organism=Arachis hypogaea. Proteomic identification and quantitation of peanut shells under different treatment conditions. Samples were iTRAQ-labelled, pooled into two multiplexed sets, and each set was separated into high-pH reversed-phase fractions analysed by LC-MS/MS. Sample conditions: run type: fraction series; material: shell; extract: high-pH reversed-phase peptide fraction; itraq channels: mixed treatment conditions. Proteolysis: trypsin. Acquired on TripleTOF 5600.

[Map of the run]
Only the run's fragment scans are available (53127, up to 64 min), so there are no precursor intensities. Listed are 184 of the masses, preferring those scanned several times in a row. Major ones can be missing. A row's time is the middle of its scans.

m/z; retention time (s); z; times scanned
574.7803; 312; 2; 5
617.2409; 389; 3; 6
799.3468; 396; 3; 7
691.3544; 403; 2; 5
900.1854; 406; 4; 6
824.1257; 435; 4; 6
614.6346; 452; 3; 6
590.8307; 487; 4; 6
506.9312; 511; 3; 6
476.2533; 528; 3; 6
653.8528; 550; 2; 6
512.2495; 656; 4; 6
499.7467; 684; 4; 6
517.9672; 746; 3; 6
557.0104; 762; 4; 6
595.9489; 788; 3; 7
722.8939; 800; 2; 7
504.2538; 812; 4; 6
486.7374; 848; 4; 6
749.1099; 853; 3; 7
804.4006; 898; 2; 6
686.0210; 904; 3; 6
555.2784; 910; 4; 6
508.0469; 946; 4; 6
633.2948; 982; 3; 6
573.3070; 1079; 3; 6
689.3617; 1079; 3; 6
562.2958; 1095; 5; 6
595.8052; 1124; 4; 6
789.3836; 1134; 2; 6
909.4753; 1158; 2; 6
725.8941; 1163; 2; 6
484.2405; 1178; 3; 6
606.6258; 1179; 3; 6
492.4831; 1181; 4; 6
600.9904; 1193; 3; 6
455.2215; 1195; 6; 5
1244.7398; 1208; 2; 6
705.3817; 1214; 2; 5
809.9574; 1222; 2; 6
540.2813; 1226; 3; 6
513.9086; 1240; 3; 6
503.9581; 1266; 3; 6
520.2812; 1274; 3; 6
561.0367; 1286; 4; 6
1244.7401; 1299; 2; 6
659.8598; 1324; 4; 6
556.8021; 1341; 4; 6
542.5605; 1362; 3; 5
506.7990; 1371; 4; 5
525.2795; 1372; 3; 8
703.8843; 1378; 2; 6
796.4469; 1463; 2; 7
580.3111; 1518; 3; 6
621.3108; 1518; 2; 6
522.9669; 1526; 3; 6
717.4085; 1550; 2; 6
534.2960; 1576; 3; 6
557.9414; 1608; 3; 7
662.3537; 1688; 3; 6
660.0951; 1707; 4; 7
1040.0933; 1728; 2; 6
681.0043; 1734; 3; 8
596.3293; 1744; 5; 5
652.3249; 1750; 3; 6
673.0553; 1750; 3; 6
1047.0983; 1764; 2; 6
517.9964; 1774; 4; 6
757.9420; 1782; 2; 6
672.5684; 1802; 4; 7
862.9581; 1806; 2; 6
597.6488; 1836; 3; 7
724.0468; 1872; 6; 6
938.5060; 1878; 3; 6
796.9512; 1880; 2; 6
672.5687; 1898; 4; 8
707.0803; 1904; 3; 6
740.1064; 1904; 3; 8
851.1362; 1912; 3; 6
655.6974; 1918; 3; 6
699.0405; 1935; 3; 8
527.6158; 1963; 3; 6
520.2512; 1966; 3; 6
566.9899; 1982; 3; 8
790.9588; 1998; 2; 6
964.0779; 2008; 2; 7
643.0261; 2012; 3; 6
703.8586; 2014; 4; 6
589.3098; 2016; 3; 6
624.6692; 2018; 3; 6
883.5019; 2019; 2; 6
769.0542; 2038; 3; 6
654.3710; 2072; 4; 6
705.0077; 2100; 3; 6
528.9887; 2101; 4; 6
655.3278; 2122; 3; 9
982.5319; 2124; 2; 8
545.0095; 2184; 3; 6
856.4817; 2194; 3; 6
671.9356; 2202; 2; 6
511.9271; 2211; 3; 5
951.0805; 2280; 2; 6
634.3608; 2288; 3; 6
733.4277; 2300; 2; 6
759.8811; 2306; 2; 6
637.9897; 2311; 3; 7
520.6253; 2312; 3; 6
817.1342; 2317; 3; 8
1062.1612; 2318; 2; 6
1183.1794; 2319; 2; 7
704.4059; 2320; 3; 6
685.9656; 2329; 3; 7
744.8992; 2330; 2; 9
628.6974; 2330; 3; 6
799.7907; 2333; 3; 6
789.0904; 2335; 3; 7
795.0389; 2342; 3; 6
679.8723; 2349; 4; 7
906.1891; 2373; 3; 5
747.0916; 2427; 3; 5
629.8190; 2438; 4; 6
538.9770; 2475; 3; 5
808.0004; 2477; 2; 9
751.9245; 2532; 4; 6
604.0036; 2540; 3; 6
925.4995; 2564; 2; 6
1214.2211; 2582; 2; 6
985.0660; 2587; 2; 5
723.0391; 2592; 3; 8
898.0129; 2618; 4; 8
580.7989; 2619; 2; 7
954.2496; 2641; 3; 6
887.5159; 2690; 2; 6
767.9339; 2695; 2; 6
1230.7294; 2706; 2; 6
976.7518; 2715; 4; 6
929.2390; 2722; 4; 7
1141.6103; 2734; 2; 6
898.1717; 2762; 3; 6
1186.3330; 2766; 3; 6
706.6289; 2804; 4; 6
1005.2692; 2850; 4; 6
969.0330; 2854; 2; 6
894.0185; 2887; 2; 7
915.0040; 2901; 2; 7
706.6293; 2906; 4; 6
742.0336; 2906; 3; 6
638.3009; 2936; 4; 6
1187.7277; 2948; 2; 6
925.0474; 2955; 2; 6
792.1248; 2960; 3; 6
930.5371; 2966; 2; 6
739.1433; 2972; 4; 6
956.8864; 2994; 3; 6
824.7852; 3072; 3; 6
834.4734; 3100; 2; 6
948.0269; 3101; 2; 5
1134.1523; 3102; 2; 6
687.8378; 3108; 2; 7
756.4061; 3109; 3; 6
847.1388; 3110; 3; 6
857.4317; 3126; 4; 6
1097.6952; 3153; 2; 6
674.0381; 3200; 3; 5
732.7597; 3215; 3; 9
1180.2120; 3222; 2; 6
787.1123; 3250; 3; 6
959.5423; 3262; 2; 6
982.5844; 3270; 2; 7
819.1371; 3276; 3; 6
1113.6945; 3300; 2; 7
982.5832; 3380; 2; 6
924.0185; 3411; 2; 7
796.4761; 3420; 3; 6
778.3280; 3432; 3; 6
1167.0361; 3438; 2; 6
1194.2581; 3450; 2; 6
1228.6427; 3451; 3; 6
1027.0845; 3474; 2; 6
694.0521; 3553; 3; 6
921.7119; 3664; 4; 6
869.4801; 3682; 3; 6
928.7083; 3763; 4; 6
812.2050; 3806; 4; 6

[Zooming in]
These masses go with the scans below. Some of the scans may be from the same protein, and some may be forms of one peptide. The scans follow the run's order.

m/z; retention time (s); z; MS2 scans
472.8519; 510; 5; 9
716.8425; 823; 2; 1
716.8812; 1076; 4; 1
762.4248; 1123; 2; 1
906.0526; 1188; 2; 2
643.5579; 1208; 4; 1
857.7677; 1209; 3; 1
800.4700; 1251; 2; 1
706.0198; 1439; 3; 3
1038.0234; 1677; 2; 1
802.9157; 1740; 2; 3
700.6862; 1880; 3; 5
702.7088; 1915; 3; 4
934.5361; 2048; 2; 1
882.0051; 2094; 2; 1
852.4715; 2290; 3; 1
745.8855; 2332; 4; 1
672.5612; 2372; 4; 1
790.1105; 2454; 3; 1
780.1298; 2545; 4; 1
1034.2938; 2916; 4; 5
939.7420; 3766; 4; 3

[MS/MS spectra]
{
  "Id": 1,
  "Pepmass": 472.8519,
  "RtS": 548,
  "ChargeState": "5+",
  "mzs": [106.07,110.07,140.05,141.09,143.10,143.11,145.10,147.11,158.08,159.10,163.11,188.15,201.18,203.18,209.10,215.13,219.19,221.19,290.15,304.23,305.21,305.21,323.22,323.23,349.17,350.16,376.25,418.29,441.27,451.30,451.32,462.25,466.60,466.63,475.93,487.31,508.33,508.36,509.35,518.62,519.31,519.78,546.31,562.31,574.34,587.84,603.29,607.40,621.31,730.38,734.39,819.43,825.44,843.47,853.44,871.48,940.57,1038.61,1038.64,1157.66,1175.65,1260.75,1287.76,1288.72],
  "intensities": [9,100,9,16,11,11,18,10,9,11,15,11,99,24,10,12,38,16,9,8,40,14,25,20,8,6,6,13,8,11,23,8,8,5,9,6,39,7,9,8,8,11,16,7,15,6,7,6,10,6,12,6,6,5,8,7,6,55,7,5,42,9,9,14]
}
Assigned peaks: nothing assigned
First choice: unknown

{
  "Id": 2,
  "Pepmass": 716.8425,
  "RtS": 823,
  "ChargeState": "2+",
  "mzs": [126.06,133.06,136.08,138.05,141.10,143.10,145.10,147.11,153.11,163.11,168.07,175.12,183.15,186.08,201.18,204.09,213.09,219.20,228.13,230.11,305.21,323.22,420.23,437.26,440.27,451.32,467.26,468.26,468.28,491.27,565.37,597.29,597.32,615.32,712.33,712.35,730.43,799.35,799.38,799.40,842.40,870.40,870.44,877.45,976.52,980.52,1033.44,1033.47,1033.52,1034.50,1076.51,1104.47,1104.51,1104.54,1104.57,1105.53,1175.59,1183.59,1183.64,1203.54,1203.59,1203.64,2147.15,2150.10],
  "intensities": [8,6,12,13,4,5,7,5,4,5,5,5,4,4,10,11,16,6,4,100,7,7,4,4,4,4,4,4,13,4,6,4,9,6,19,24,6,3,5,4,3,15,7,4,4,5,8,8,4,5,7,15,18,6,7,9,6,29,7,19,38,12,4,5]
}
Assigned peaks: 133.06 y(1), 230.11 y(2), 468.28 b(1), 597.32 b(2), 712.35 b(3), 799.38 b(4), 870.40 b(5), 1033.47 b(6), 1104.51 b(7), 1203.59 b(8), 213.09 y(2)-NH3, 440.27 a(1), 1175.59 a(8), 136.08 imm Y, 305.21 cleaved tag
First choice: [+304.2054]-YEN[+0.9840]SAYAVPN
Confidence in the match: 99%

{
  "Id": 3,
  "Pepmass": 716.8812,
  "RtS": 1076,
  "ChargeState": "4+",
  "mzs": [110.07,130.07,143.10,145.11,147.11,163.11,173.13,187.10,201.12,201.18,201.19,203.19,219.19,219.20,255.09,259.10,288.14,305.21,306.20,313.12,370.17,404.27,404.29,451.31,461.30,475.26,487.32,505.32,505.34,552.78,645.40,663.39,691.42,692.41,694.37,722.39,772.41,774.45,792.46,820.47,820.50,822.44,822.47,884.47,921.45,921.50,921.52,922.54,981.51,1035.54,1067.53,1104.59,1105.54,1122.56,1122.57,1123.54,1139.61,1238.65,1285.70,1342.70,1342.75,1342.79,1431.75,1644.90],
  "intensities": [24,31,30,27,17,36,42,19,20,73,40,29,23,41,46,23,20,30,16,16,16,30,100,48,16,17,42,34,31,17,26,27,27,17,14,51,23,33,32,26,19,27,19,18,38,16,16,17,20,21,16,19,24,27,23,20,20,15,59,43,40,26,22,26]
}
Assigned peaks: 451.31 y(1), 820.47 y(5), 1285.70 y(9), 1342.75 y(10), 722.39 y(11) 2+, 822.47 y(13) 2+, 404.29 b(1), 505.34 b(2), 691.42 b(3), 792.46 b(4), 921.50 b(5), 1035.54 b(6), 1122.57 b(7), 487.32 b(2)-H2O, 774.45 b(4)-H2O, 1105.54 b(7)-NH3, 370.17 PSGQ internal
First choice: [+304.2054]-VTWTENSVTVTGPPRDPSGQK[+304.2054]
Confidence in the match: 99%

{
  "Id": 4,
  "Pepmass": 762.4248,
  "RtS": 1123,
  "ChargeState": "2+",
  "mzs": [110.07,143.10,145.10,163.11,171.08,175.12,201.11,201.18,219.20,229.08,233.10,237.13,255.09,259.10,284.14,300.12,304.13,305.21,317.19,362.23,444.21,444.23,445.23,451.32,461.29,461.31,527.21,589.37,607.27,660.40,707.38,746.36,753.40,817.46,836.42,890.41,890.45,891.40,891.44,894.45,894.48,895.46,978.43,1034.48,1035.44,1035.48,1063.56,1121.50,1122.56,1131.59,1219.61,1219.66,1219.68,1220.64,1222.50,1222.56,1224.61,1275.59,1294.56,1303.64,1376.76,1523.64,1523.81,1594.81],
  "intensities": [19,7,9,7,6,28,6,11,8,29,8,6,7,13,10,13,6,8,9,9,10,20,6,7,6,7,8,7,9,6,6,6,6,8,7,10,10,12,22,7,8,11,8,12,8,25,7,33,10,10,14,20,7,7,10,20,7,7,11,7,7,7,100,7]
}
Assigned peaks: 175.12 y(1), 707.38 y(7), 836.42 y(8), 1063.56 y(10), 362.23 b(1), 461.31 b(2), 589.37 b(3), 817.46 b(5), 1219.61 b(10)-NH3, 305.21 cleaved tag
First choice: [+304.2054]-GVQVEFSGGALR
Confidence in the match: 75%

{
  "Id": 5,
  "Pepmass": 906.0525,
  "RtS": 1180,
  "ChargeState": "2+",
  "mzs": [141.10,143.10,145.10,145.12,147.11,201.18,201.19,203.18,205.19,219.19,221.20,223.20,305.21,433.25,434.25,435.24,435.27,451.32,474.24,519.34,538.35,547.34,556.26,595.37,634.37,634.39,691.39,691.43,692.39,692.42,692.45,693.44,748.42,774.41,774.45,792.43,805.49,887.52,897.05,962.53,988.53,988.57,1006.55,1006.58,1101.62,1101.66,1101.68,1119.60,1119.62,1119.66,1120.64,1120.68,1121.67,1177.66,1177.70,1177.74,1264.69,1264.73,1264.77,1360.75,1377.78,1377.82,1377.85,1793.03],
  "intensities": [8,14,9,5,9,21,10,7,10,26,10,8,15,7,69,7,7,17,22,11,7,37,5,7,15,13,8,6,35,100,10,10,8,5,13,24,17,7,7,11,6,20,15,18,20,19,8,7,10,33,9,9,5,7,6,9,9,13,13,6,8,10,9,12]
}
Assigned peaks: 451.32 y(1), 538.35 y(2), 595.37 y(3), 692.42 y(4), 805.49 y(5), 1120.68 y(8), 1177.70 y(9), 1264.73 y(10), 1377.82 y(11), 434.25 b(1), 547.34 b(2), 634.37 b(3), 691.39 b(4), 792.43 b(5), 1006.58 b(7), 1119.66 b(8), 1360.75 b(11), 887.52 b(6)-H2O, 988.57 b(7)-H2O, 519.34 a(2), 305.21 cleaved tag
First choice: [+304.2054]-EISGTITLPGSK[+304.2054]
Confidence in the match: 99%

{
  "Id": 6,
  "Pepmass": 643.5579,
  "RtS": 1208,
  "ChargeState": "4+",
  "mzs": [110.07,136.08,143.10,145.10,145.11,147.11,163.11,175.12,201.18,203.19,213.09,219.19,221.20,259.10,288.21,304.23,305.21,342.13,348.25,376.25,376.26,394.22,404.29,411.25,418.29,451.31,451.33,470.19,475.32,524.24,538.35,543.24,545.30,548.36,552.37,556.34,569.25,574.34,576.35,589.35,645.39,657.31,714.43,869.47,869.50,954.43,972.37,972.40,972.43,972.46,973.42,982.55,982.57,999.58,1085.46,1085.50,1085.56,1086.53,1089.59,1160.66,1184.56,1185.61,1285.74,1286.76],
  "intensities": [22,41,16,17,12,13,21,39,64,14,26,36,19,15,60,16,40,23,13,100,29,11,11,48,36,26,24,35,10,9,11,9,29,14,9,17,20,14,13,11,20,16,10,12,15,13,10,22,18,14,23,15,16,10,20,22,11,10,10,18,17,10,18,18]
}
Assigned peaks: 175.12 y(1), 411.25 y(3), 657.31 y(5), 972.43 y(8), 1085.50 y(9), 1184.56 y(10), 376.25 b(1), 574.34 b(3), 645.39 b(4), 394.22 y(3)-NH3, 556.34 b(3)-H2O, 348.25 a(1), 342.13 PDE internal, 470.19 PDEQ internal, 110.07 imm H, 305.21 cleaved tag
First choice: [+304.2054]-APTASSPDEQVVIGEEMDHVR
Confidence in the match: 90%

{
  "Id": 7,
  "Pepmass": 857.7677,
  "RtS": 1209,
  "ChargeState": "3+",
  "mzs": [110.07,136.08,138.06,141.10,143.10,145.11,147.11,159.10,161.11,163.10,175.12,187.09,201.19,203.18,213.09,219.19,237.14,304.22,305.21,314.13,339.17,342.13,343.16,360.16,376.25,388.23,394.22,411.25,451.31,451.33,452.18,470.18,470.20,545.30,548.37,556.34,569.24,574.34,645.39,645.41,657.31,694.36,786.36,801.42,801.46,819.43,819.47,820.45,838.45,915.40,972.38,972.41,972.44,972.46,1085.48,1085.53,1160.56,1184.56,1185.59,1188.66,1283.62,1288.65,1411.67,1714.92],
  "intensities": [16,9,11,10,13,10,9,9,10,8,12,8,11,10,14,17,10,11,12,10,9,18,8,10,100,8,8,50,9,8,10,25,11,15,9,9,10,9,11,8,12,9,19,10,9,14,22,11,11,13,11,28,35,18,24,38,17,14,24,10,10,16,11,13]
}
The same neutral mass as scan 6, in a different charge state and at about the same time. Shared peaks include scan 6's b(1), b(3), b(4), y(1), y(3), y(5), y(9) and y(10).
Assigned peaks: 175.12 y(1), 411.25 y(3), 657.31 y(5), 786.36 y(6), 915.40 y(7), 972.41 y(8), 1085.48 y(9), 1184.56 y(10), 1283.62 y(11), 1411.67 y(12), 376.25 b(1), 574.34 b(3), 645.39 b(4), 1160.56 b(9), 1288.65 b(10), 394.22 y(3)-NH3, 556.34 b(3)-H2O, 342.13 PDE internal, 110.07 imm H
First choice: [+304.2054]-APTASSPDEQVVIGEEMDHVR
Confidence in the match: 99%

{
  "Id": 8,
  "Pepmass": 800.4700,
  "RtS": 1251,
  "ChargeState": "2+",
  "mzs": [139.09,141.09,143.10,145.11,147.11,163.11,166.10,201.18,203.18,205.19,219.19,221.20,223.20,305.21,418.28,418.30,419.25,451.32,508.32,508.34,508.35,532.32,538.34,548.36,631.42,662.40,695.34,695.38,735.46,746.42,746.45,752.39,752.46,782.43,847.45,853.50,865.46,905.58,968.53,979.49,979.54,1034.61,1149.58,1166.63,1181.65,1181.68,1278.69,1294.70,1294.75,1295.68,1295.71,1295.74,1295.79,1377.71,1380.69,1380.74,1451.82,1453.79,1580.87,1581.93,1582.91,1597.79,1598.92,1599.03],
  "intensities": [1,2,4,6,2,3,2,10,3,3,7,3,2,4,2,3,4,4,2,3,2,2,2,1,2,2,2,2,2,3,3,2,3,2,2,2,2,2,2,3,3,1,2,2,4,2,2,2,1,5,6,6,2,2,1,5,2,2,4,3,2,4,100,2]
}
Assigned peaks: 451.32 y(1), 508.34 y(2), 735.46 y(4), 905.58 y(6), 1034.61 y(7), 1181.68 y(8), 419.25 b(1), 752.39 b(4), 865.46 b(5), 847.45 b(5)-H2O, 305.21 cleaved tag
First choice: [+304.2054]-NFEGLNLGK[+304.2054]
Confidence in the match: 90%

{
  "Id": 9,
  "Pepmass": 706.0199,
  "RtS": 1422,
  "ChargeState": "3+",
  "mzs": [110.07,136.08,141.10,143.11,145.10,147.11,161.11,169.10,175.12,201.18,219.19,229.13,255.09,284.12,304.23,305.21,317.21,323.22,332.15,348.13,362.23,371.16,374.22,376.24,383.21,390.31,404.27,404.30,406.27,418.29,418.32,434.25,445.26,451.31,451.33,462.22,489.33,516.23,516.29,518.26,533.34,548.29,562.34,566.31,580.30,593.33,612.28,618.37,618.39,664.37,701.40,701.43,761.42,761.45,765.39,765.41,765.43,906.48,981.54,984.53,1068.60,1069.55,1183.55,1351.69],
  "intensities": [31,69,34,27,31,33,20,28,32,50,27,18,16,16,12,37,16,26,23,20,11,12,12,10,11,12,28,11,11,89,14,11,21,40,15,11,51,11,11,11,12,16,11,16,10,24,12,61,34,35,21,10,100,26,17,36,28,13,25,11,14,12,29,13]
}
Assigned peaks: 593.33 y(5), 664.37 y(6), 761.42 y(7), 1183.55 y(11), 1351.69 y(13), 418.29 b(1), 489.33 b(2), 618.39 b(3), 765.41 b(4), 229.13 y(2)-NH3, 390.31 a(1), 284.12 PAD internal, 136.08 imm Y
First choice: [+304.2054]-LAEM[+15.9949]PADSGYPAYLAAR
Confidence in the match: 90%

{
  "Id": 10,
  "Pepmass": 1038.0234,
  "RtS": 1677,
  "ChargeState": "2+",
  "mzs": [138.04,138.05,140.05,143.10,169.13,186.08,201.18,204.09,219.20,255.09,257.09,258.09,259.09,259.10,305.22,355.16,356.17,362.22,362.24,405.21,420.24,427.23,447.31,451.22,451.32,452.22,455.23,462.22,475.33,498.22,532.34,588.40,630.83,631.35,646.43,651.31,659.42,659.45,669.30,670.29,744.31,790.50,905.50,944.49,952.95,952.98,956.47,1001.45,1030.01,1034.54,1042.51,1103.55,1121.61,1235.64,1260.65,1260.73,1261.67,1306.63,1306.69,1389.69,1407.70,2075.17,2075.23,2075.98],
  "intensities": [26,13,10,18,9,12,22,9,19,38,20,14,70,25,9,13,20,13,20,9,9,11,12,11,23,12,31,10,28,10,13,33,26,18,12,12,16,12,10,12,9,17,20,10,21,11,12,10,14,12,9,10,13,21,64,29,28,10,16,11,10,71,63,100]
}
Assigned peaks: 451.32 y(1), 362.24 b(1), 475.33 b(2), 588.40 b(3), 905.50 b(6), 1034.54 b(7), 1235.64 b(9), 1407.70 b(11), 1389.69 b(11)-H2O
First choice: [+304.2054]-GILAMDESNATC[+57.0215]GK[+304.2054]
Confidence in the match: 90%

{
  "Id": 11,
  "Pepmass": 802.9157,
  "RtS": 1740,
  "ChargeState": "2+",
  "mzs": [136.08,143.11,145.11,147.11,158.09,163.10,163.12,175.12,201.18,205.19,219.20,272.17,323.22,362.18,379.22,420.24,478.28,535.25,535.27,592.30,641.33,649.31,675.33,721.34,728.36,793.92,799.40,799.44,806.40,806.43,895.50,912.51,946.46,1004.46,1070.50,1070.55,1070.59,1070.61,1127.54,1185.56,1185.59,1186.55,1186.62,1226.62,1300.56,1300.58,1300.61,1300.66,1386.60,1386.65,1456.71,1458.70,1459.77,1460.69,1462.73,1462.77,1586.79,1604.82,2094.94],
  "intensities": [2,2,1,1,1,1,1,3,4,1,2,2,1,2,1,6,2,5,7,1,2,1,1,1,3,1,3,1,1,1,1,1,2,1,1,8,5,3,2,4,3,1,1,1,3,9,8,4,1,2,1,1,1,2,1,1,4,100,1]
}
Assigned peaks: 175.12 y(1), 478.28 y(4), 641.33 y(5), 799.40 y(7), 912.51 y(8), 1070.55 y(10), 1185.59 y(11), 420.24 b(1), 535.27 b(2), 592.30 b(3), 806.43 b(5), 1127.54 b(8), 1226.62 b(9), 158.09 y(1)-NH3, 362.18 y(3)-NH3, 675.33 b(4)-H2O, 793.92 parent-H2O 2+, 1604.82 parent, 136.08 imm Y
First choice: [+304.2054]-DDGTLASYVGFR
Confidence in the match: 99%

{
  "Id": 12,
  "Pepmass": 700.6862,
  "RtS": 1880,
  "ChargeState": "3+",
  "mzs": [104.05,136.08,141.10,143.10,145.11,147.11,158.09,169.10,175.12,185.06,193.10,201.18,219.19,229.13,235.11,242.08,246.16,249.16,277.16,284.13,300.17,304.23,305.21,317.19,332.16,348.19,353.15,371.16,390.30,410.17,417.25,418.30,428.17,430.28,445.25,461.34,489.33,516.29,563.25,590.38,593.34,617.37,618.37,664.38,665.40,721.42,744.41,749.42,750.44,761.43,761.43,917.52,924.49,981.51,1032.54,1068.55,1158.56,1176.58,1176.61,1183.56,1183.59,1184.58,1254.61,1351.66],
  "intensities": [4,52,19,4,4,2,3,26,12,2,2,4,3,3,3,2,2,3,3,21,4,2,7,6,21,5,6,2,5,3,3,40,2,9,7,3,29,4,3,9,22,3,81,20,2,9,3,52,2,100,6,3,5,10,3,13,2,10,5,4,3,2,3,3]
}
Relative to scan 9, this peptide measures about 16.00 Da lighter. Recurring here: scan 9's b(1), b(2), b(3), y(5), y(6), y(7), y(11) and y(13). Shifted by that mass: scan 9's b(4) to 749.42.
Assigned peaks: 175.12 y(1), 246.16 y(2), 317.19 y(3), 430.28 y(4), 593.34 y(5), 664.38 y(6), 761.43 y(7), 924.49 y(8), 981.51 y(9), 1068.55 y(10), 1183.56 y(11), 1254.61 y(12), 1351.66 y(13), 418.30 b(1), 489.33 b(2), 618.37 b(3), 749.42 b(4), 917.52 b(6), 1032.54 b(7), 1176.58 b(9), 158.09 y(1)-NH3, 229.13 y(2)-NH3, 300.17 y(3)-NH3, 744.41 y(7)-NH3, 1158.56 b(9)-H2O, 390.30 a(1), 461.34 a(2), 590.38 a(3), 721.42 a(4), 141.10 PA-CO internal, 169.10 PA internal, 235.11 AY internal, 284.13 PAD internal, 332.16 YPA internal, 348.19 AYL internal, 371.16 PADS internal, 445.25 PAYL internal, 104.05 imm M, 136.08 imm Y, 305.21 cleaved tag
First choice: [+304.2054]-LAEMPADSGYPAYLAAR
Confidence in the match: 99%

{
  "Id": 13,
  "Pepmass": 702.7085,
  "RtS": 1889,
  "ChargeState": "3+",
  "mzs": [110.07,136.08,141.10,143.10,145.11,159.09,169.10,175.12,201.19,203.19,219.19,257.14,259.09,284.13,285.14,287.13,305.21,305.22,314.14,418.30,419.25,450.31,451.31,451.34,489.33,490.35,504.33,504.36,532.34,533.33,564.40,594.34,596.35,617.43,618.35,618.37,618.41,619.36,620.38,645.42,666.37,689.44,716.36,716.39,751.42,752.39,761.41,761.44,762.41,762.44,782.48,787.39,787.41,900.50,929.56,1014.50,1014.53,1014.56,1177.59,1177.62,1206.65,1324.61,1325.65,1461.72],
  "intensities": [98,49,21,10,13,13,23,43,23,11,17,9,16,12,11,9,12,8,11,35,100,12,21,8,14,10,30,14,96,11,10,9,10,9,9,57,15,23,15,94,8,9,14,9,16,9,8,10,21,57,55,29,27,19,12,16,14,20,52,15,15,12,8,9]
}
Assigned peaks: 175.12 y(1), 716.36 y(6), 787.41 y(7), 900.50 y(8), 1014.53 y(9), 1177.59 y(10), 1461.72 y(12), 419.25 b(1), 532.34 b(2), 645.42 b(3), 782.48 b(4), 929.56 b(5), 1206.65 b(7), 287.13 y(2)-NH3, 617.43 a(3), 257.14 HF-CO internal, 285.14 HF internal, 314.14 ANQ internal, 110.07 imm H, 136.08 imm Y
First choice: [+304.2054]-NIIHFYNLANQAVER
Confidence in the match: 99%

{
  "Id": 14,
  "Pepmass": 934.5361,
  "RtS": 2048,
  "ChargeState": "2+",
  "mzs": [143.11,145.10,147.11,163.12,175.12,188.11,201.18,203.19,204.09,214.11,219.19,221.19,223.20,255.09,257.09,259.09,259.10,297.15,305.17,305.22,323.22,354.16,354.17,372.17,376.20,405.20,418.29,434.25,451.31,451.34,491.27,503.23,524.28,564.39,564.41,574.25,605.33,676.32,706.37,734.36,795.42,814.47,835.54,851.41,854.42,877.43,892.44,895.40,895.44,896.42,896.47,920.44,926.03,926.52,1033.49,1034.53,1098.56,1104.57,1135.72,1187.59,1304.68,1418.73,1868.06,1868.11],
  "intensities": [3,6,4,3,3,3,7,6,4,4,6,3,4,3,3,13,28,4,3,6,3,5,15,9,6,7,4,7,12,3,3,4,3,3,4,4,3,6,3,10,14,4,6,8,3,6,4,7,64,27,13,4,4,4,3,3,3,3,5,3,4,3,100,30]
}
Assigned peaks: 451.31 y(1), 564.41 y(2), 434.25 b(1), 491.27 b(2), 605.33 b(3), 734.36 b(4), 920.44 b(5), 1104.57 b(7), 1304.68 b(9), 1187.59 b(8)-H2O, 706.37 a(4), 892.44 a(5), 926.03 parent-NH3 2+, 1868.06 parent, 305.22 cleaved tag
First choice: [+304.2054]-EGNEWIATVLK[+304.2054]
Confidence in the match: 90%

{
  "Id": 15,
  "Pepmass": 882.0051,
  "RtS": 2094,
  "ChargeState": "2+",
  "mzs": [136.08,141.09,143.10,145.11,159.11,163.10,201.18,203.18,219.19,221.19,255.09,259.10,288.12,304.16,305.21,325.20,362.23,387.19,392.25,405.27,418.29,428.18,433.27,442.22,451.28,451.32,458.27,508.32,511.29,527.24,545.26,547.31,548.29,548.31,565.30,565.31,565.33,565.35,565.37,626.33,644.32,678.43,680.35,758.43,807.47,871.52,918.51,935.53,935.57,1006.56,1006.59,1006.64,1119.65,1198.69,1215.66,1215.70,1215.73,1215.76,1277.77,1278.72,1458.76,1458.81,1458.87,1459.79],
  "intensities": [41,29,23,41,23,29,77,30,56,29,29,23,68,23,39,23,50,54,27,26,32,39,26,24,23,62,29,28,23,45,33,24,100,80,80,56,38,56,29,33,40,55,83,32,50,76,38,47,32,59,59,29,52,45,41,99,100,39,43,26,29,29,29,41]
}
Assigned peaks: 451.32 y(1), 565.35 y(3), 678.43 y(4), 807.47 y(5), 1006.59 y(7), 1119.65 y(8), 288.12 b(3), 387.19 b(4), 644.32 b(7), 918.51 y(6)-NH3, 1458.87 y(12)-NH3
First choice: SAEVVSAIAQELGGK[+304.2054]
Confidence in the match: 99%

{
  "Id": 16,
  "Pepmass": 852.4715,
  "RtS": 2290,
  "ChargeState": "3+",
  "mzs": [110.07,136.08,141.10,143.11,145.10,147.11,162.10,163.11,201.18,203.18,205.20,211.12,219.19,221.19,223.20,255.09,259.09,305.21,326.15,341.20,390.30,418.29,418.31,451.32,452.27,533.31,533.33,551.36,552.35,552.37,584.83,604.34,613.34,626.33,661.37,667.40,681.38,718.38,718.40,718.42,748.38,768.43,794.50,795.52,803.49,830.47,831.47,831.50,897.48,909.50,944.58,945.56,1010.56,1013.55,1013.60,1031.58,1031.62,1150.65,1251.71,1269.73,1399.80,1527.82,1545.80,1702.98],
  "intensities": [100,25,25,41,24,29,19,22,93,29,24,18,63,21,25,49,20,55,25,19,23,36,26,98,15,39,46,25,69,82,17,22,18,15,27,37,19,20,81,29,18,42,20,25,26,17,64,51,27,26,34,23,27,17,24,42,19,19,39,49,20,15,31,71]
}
Assigned peaks: 451.32 y(1), 552.37 y(2), 667.40 y(3), 768.43 y(4), 897.48 y(5), 1010.56 y(6), 533.33 b(2), 718.40 b(5), 831.50 b(6), 944.58 b(7), 1031.62 b(8), 584.83 b(9) 2+, 1269.73 b(10), 1545.80 b(12), 1013.60 b(8)-H2O, 1150.65 b(9)-H2O, 1251.71 b(10)-H2O, 1527.82 b(12)-H2O, 390.30 a(1), 803.49 a(6), 326.15 SHT internal, 110.07 imm H
First choice: [+304.2054]-LDAGGILSHTFELETN[+0.9840]TK[+304.2054]
Confidence in the match: 99%

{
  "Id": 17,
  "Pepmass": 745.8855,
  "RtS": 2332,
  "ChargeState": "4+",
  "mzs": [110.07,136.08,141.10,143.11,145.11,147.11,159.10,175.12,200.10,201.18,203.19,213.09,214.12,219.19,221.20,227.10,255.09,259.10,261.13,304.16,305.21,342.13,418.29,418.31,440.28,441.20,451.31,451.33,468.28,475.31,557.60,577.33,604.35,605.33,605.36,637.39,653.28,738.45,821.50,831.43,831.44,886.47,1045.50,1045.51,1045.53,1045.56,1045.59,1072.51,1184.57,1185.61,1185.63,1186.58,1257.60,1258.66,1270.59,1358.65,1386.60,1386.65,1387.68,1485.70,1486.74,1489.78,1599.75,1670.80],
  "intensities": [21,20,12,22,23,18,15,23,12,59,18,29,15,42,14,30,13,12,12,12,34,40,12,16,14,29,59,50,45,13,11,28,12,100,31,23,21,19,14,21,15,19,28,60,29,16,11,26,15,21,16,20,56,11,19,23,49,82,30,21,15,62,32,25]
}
Assigned peaks: 451.31 y(1), 637.39 y(2), 738.45 y(3), 468.28 b(1), 605.33 b(2), 831.43 b(4), 1045.53 b(6), 1257.60 b(8), 1386.65 b(9), 1485.70 b(10), 1599.75 b(11), 1670.80 b(12), 440.28 a(1), 577.33 a(2), 1358.65 a(9), 342.13 PDE internal, 110.07 imm H, 136.08 imm Y, 305.21 cleaved tag
First choice: [+304.2054]-YHPEVDPDEVNALAQLM[+15.9949]TWK[+304.2054]
Confidence in the match: 99%

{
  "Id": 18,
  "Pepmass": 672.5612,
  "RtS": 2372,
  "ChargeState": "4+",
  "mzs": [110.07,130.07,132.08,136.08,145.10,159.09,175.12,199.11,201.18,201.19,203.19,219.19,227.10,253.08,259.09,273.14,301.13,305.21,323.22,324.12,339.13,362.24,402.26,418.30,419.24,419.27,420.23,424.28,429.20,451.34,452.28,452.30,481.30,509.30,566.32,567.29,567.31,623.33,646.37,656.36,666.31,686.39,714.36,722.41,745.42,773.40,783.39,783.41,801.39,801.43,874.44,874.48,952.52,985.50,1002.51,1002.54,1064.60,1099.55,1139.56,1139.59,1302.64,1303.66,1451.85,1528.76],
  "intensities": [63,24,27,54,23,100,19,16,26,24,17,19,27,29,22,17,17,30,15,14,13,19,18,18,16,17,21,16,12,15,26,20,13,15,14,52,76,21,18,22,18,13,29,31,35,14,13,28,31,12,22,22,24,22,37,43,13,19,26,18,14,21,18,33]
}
Assigned peaks: 175.12 y(1), 745.42 y(6), 874.48 y(7), 1002.51 y(8), 1139.59 y(9), 1302.64 y(10), 1528.76 y(12), 452.28 b(1), 567.31 b(2), 714.36 b(3), 985.50 y(8)-NH3, 783.41 b(4)-H2O, 686.39 a(3), 110.07 imm H, 136.08 imm Y, 159.09 imm W
First choice: [+304.2054]-FDFSWGDPEYHQETLENLR
Confidence in the match: 99%

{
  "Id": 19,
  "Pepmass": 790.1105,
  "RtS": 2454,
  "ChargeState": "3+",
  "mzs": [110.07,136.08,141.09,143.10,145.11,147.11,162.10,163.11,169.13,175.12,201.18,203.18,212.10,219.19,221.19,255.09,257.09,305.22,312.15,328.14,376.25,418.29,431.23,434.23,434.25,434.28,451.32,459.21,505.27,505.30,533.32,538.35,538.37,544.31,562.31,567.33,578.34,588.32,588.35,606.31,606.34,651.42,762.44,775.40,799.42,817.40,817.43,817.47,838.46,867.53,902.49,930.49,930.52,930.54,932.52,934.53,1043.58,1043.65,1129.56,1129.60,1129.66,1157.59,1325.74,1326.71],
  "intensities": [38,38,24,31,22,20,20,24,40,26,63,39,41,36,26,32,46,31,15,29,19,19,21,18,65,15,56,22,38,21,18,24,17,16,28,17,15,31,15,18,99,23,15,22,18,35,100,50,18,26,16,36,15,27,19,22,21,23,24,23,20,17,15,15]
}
Assigned peaks: 451.32 y(1), 538.35 y(2), 651.42 y(3), 1129.60 y(7), 1325.74 y(9), 932.52 y(14) 2+, 434.25 b(1), 505.30 b(2), 606.34 b(3), 817.43 b(5), 930.52 b(6), 1043.58 b(7), 588.32 b(3)-H2O, 799.42 b(5)-H2O, 578.34 a(3), 312.15 PVN[+0.9840] internal
First choice: [+304.2054]-EATPNLLPVN[+0.9840]FSELSK[+304.2054]
Confidence in the match: 90%

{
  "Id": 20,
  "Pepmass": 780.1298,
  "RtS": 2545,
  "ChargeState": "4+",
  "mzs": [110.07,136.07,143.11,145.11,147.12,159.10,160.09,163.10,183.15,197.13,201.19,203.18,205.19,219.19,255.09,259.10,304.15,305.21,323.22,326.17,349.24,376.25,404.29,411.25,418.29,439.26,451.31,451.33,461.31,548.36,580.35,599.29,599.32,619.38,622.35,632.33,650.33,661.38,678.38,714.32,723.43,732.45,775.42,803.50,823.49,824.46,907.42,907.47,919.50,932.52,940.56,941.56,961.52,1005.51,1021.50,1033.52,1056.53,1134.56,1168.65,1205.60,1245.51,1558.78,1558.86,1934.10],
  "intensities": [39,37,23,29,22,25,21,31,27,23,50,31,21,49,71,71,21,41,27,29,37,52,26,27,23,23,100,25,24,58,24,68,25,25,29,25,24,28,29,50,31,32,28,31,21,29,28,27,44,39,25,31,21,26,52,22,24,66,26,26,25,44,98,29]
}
Assigned peaks: 599.29 y(4), 714.32 y(5), 376.25 b(1), 678.38 b(5), 1021.50 b(8), 1134.56 b(9), 1205.60 b(10), 136.07 imm Y, 305.21 cleaved tag
First choice: [+304.2054]-ASGTGDNNLAPLDLQTPTAFDN[+0.9840]NYFR
Confidence in the match: 85%

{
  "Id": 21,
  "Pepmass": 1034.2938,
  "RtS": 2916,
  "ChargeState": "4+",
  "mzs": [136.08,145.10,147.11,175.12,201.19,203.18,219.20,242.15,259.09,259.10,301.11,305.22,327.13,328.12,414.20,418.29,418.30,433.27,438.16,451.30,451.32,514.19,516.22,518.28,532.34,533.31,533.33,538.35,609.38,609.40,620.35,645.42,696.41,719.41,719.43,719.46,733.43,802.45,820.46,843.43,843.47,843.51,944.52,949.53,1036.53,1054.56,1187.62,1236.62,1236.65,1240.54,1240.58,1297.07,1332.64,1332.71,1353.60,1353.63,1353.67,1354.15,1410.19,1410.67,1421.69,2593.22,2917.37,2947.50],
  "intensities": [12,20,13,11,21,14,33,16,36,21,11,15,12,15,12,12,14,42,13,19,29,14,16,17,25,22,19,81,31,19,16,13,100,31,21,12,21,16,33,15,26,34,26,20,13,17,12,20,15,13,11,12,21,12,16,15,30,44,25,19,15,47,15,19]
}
Assigned peaks: 451.32 y(1), 538.35 y(2), 1421.69 y(23) 2+, 418.30 b(1), 802.45 b(12) 2+, 1353.67 b(23) 2+, 136.08 imm Y, 305.22 cleaved tag
First choice: [+304.2054]-IHDLIGTHTDVPAPDMGTGPQTM[+15.9949]AWILDEYSK[+304.2054]
Confidence in the match: 30%
Next best: [+304.2054]-IHDLIGTHTDVPAPDM[+15.9949]GTGPQTMAWILDEYSK[+304.2054] (prob. 30%)
Positional isomers that this scan does not fully resolve.

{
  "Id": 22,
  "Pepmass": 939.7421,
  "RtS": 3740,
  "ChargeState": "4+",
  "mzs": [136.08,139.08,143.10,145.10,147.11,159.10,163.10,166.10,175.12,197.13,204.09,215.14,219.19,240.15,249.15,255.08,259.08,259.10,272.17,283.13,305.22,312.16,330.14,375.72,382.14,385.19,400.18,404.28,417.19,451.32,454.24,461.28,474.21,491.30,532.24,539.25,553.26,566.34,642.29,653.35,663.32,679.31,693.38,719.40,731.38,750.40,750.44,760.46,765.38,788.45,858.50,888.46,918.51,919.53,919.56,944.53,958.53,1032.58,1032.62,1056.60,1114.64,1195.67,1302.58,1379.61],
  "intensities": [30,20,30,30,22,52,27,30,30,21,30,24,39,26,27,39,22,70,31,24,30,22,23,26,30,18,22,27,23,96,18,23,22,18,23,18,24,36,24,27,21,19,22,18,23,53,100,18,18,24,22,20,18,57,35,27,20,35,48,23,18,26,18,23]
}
Assigned peaks: 451.32 y(1), 566.34 y(2), 750.44 y(4), 375.72 y(4) 2+, 404.28 b(1), 919.53 b(6), 1032.62 b(7), 1195.67 b(8), 918.51 y(5)-H2O, 136.08 imm Y
First choice: [+304.2054]-VSVTIDIYNQGTSTAYDVSLTDDGWPSDK[+304.2054]
Confidence in the match: 90%

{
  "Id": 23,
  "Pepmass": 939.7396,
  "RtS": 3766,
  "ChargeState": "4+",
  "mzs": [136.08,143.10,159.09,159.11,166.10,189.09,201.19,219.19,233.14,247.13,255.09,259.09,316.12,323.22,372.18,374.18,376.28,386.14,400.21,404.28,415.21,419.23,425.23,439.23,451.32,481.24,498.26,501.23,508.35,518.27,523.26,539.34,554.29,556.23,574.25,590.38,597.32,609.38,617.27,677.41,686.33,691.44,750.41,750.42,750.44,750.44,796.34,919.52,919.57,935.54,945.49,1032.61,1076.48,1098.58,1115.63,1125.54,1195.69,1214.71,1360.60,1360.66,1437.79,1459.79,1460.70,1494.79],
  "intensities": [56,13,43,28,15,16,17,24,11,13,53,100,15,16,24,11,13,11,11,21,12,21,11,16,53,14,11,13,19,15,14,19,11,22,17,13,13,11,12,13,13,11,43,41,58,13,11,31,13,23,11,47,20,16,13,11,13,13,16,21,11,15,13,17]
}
Same precursor as scan 22 and at about the same time. Recurring here: scan 22's b(1), b(6), b(7), b(8), y(1) and y(4).
Assigned peaks: 451.32 y(1), 750.42 y(4), 404.28 b(1), 590.38 b(3), 691.44 b(4), 919.52 b(6), 1032.61 b(7), 1195.69 b(8), 1437.79 b(10), 1494.79 b(11), 376.28 a(1), 136.08 imm Y, 159.09 imm W
First choice: [+304.2054]-VSVTIDIYNQGTSTAYDVSLTDDGWPSDK[+304.2054]
Confidence in the match: 90%

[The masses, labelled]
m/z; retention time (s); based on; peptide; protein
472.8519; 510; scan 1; not assigned; -
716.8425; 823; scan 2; [+304.2054]-YEN[+0.9840]SAYAVPN; 3-hydroxyisobutyryl-CoA hydrolase (A0A444WZM6)
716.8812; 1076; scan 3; [+304.2054]-VTWTENSVTVTGPPRDPSGQK[+304.2054]; 3-phosphoshikimate 1-carboxyvinyltransferase (A0A445E6M8)
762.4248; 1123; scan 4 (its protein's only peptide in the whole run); [+304.2054]-GVQVEFSGGALR (uncertain); Cleavage and polyadenylation specificity factor subunit 2 (A0A444YXI2), if the peptide is right (rests on one peptide)
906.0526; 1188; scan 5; [+304.2054]-EISGTITLPGSK[+304.2054]; 3-phosphoshikimate 1-carboxyvinyltransferase (A0A445E6M8)
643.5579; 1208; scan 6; [+304.2054]-APTASSPDEQVVIGEEMDHVR; 3-hydroxyisobutyryl-CoA hydrolase (A0A444WZM6)
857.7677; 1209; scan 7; [+304.2054]-APTASSPDEQVVIGEEMDHVR; 3-hydroxyisobutyryl-CoA hydrolase (A0A444WZM6)
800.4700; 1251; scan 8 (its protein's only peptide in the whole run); [+304.2054]-NFEGLNLGK[+304.2054]; (S)-2-hydroxy-acid oxidase (A0A444ZSC4) (rests on one peptide)
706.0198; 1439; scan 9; [+304.2054]-LAEM[+15.9949]PADSGYPAYLAAR; V-type proton ATPase catalytic subunit A (A0A445DLJ6)
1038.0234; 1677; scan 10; [+304.2054]-GILAMDESNATC[+57.0215]GK[+304.2054]; Fructose-bisphosphate aldolase (A0A445E365)
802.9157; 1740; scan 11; [+304.2054]-DDGTLASYVGFR; GDH1
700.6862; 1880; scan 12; [+304.2054]-LAEMPADSGYPAYLAAR; V-type proton ATPase catalytic subunit A (A0A445DLJ6)
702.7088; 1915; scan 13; [+304.2054]-NIIHFYNLANQAVER; V-type proton ATPase catalytic subunit A (A0A445DLJ6)
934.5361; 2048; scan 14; [+304.2054]-EGNEWIATVLK[+304.2054]; 3-hydroxyisobutyryl-CoA hydrolase (A0A444WZM6)
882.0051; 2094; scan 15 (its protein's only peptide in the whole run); SAEVVSAIAQELGGK[+304.2054]; lactoylglutathione lyase (A0A445EL39) (rests on one peptide)
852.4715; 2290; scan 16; [+304.2054]-LDAGGILSHTFELETN[+0.9840]TK[+304.2054]; Translocon-associated protein subunit beta (A0A445CTT8)
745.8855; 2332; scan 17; [+304.2054]-YHPEVDPDEVNALAQLM[+15.9949]TWK[+304.2054]; GDH1
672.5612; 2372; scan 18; [+304.2054]-FDFSWGDPEYHQETLENLR; Pyruvate kinase (A0A444XSJ2)
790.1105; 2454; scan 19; [+304.2054]-EATPNLLPVN[+0.9840]FSELSK[+304.2054]; Pyruvate kinase (A0A444XSJ2)
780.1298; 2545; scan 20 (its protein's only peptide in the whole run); [+304.2054]-ASGTGDNNLAPLDLQTPTAFDN[+0.9840]NYFR; Peroxidase (A0A445B5N9) (rests on one peptide)
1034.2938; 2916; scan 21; [+304.2054]-IHDLIGTHTDVPAPDMGTGPQTM[+15.9949]AWILDEYSK[+304.2054] (only a guess); GDH1, if the peptide is right
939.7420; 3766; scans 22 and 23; [+304.2054]-VSVTIDIYNQGTSTAYDVSLTDDGWPSDK[+304.2054]; Translocon-associated protein subunit beta (A0A445CTT8)

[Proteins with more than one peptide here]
- Scans 2, 6, 7 and 14: 3 peptides of 3-hydroxyisobutyryl-CoA hydrolase (Ahy_B10g101448, A0A444WZM6). These scans cover residues 2-22, 261-271 and 376-385 of its 385 residues.
- Scans 3 and 5: 2 peptides of 3-phosphoshikimate 1-carboxyvinyltransferase (Ahy_A02g005399, A0A445E6M8). These scans cover residues 94-105 and 379-399 of its 526 residues.
- Scans 9, 12 and 13: 2 peptides of V-type proton ATPase catalytic subunit A (Ahy_A04g021649, A0A445DLJ6). These scans cover residues 452-468 and 630-644 of its 707 residues.
- Scans 11 and 17: 2 peptides of Glutamate dehydrogenase (GDH1, A0A142F3D2). These scans cover residues 44-55 and 71-90 of its 411 residues. Scan 21 may belong here too.
- Scans 16, 22 and 23: 2 peptides of Translocon-associated protein subunit beta (Ahy_A06g029562, A0A445CTT8). These scans cover residues 50-78 and 93-110 of its 195 residues.
- Scans 18 and 19: 2 peptides of Pyruvate kinase (Ahy_B09g098675, A0A444XSJ2). These scans cover residues 73-91 and 139-154 of its 540 residues.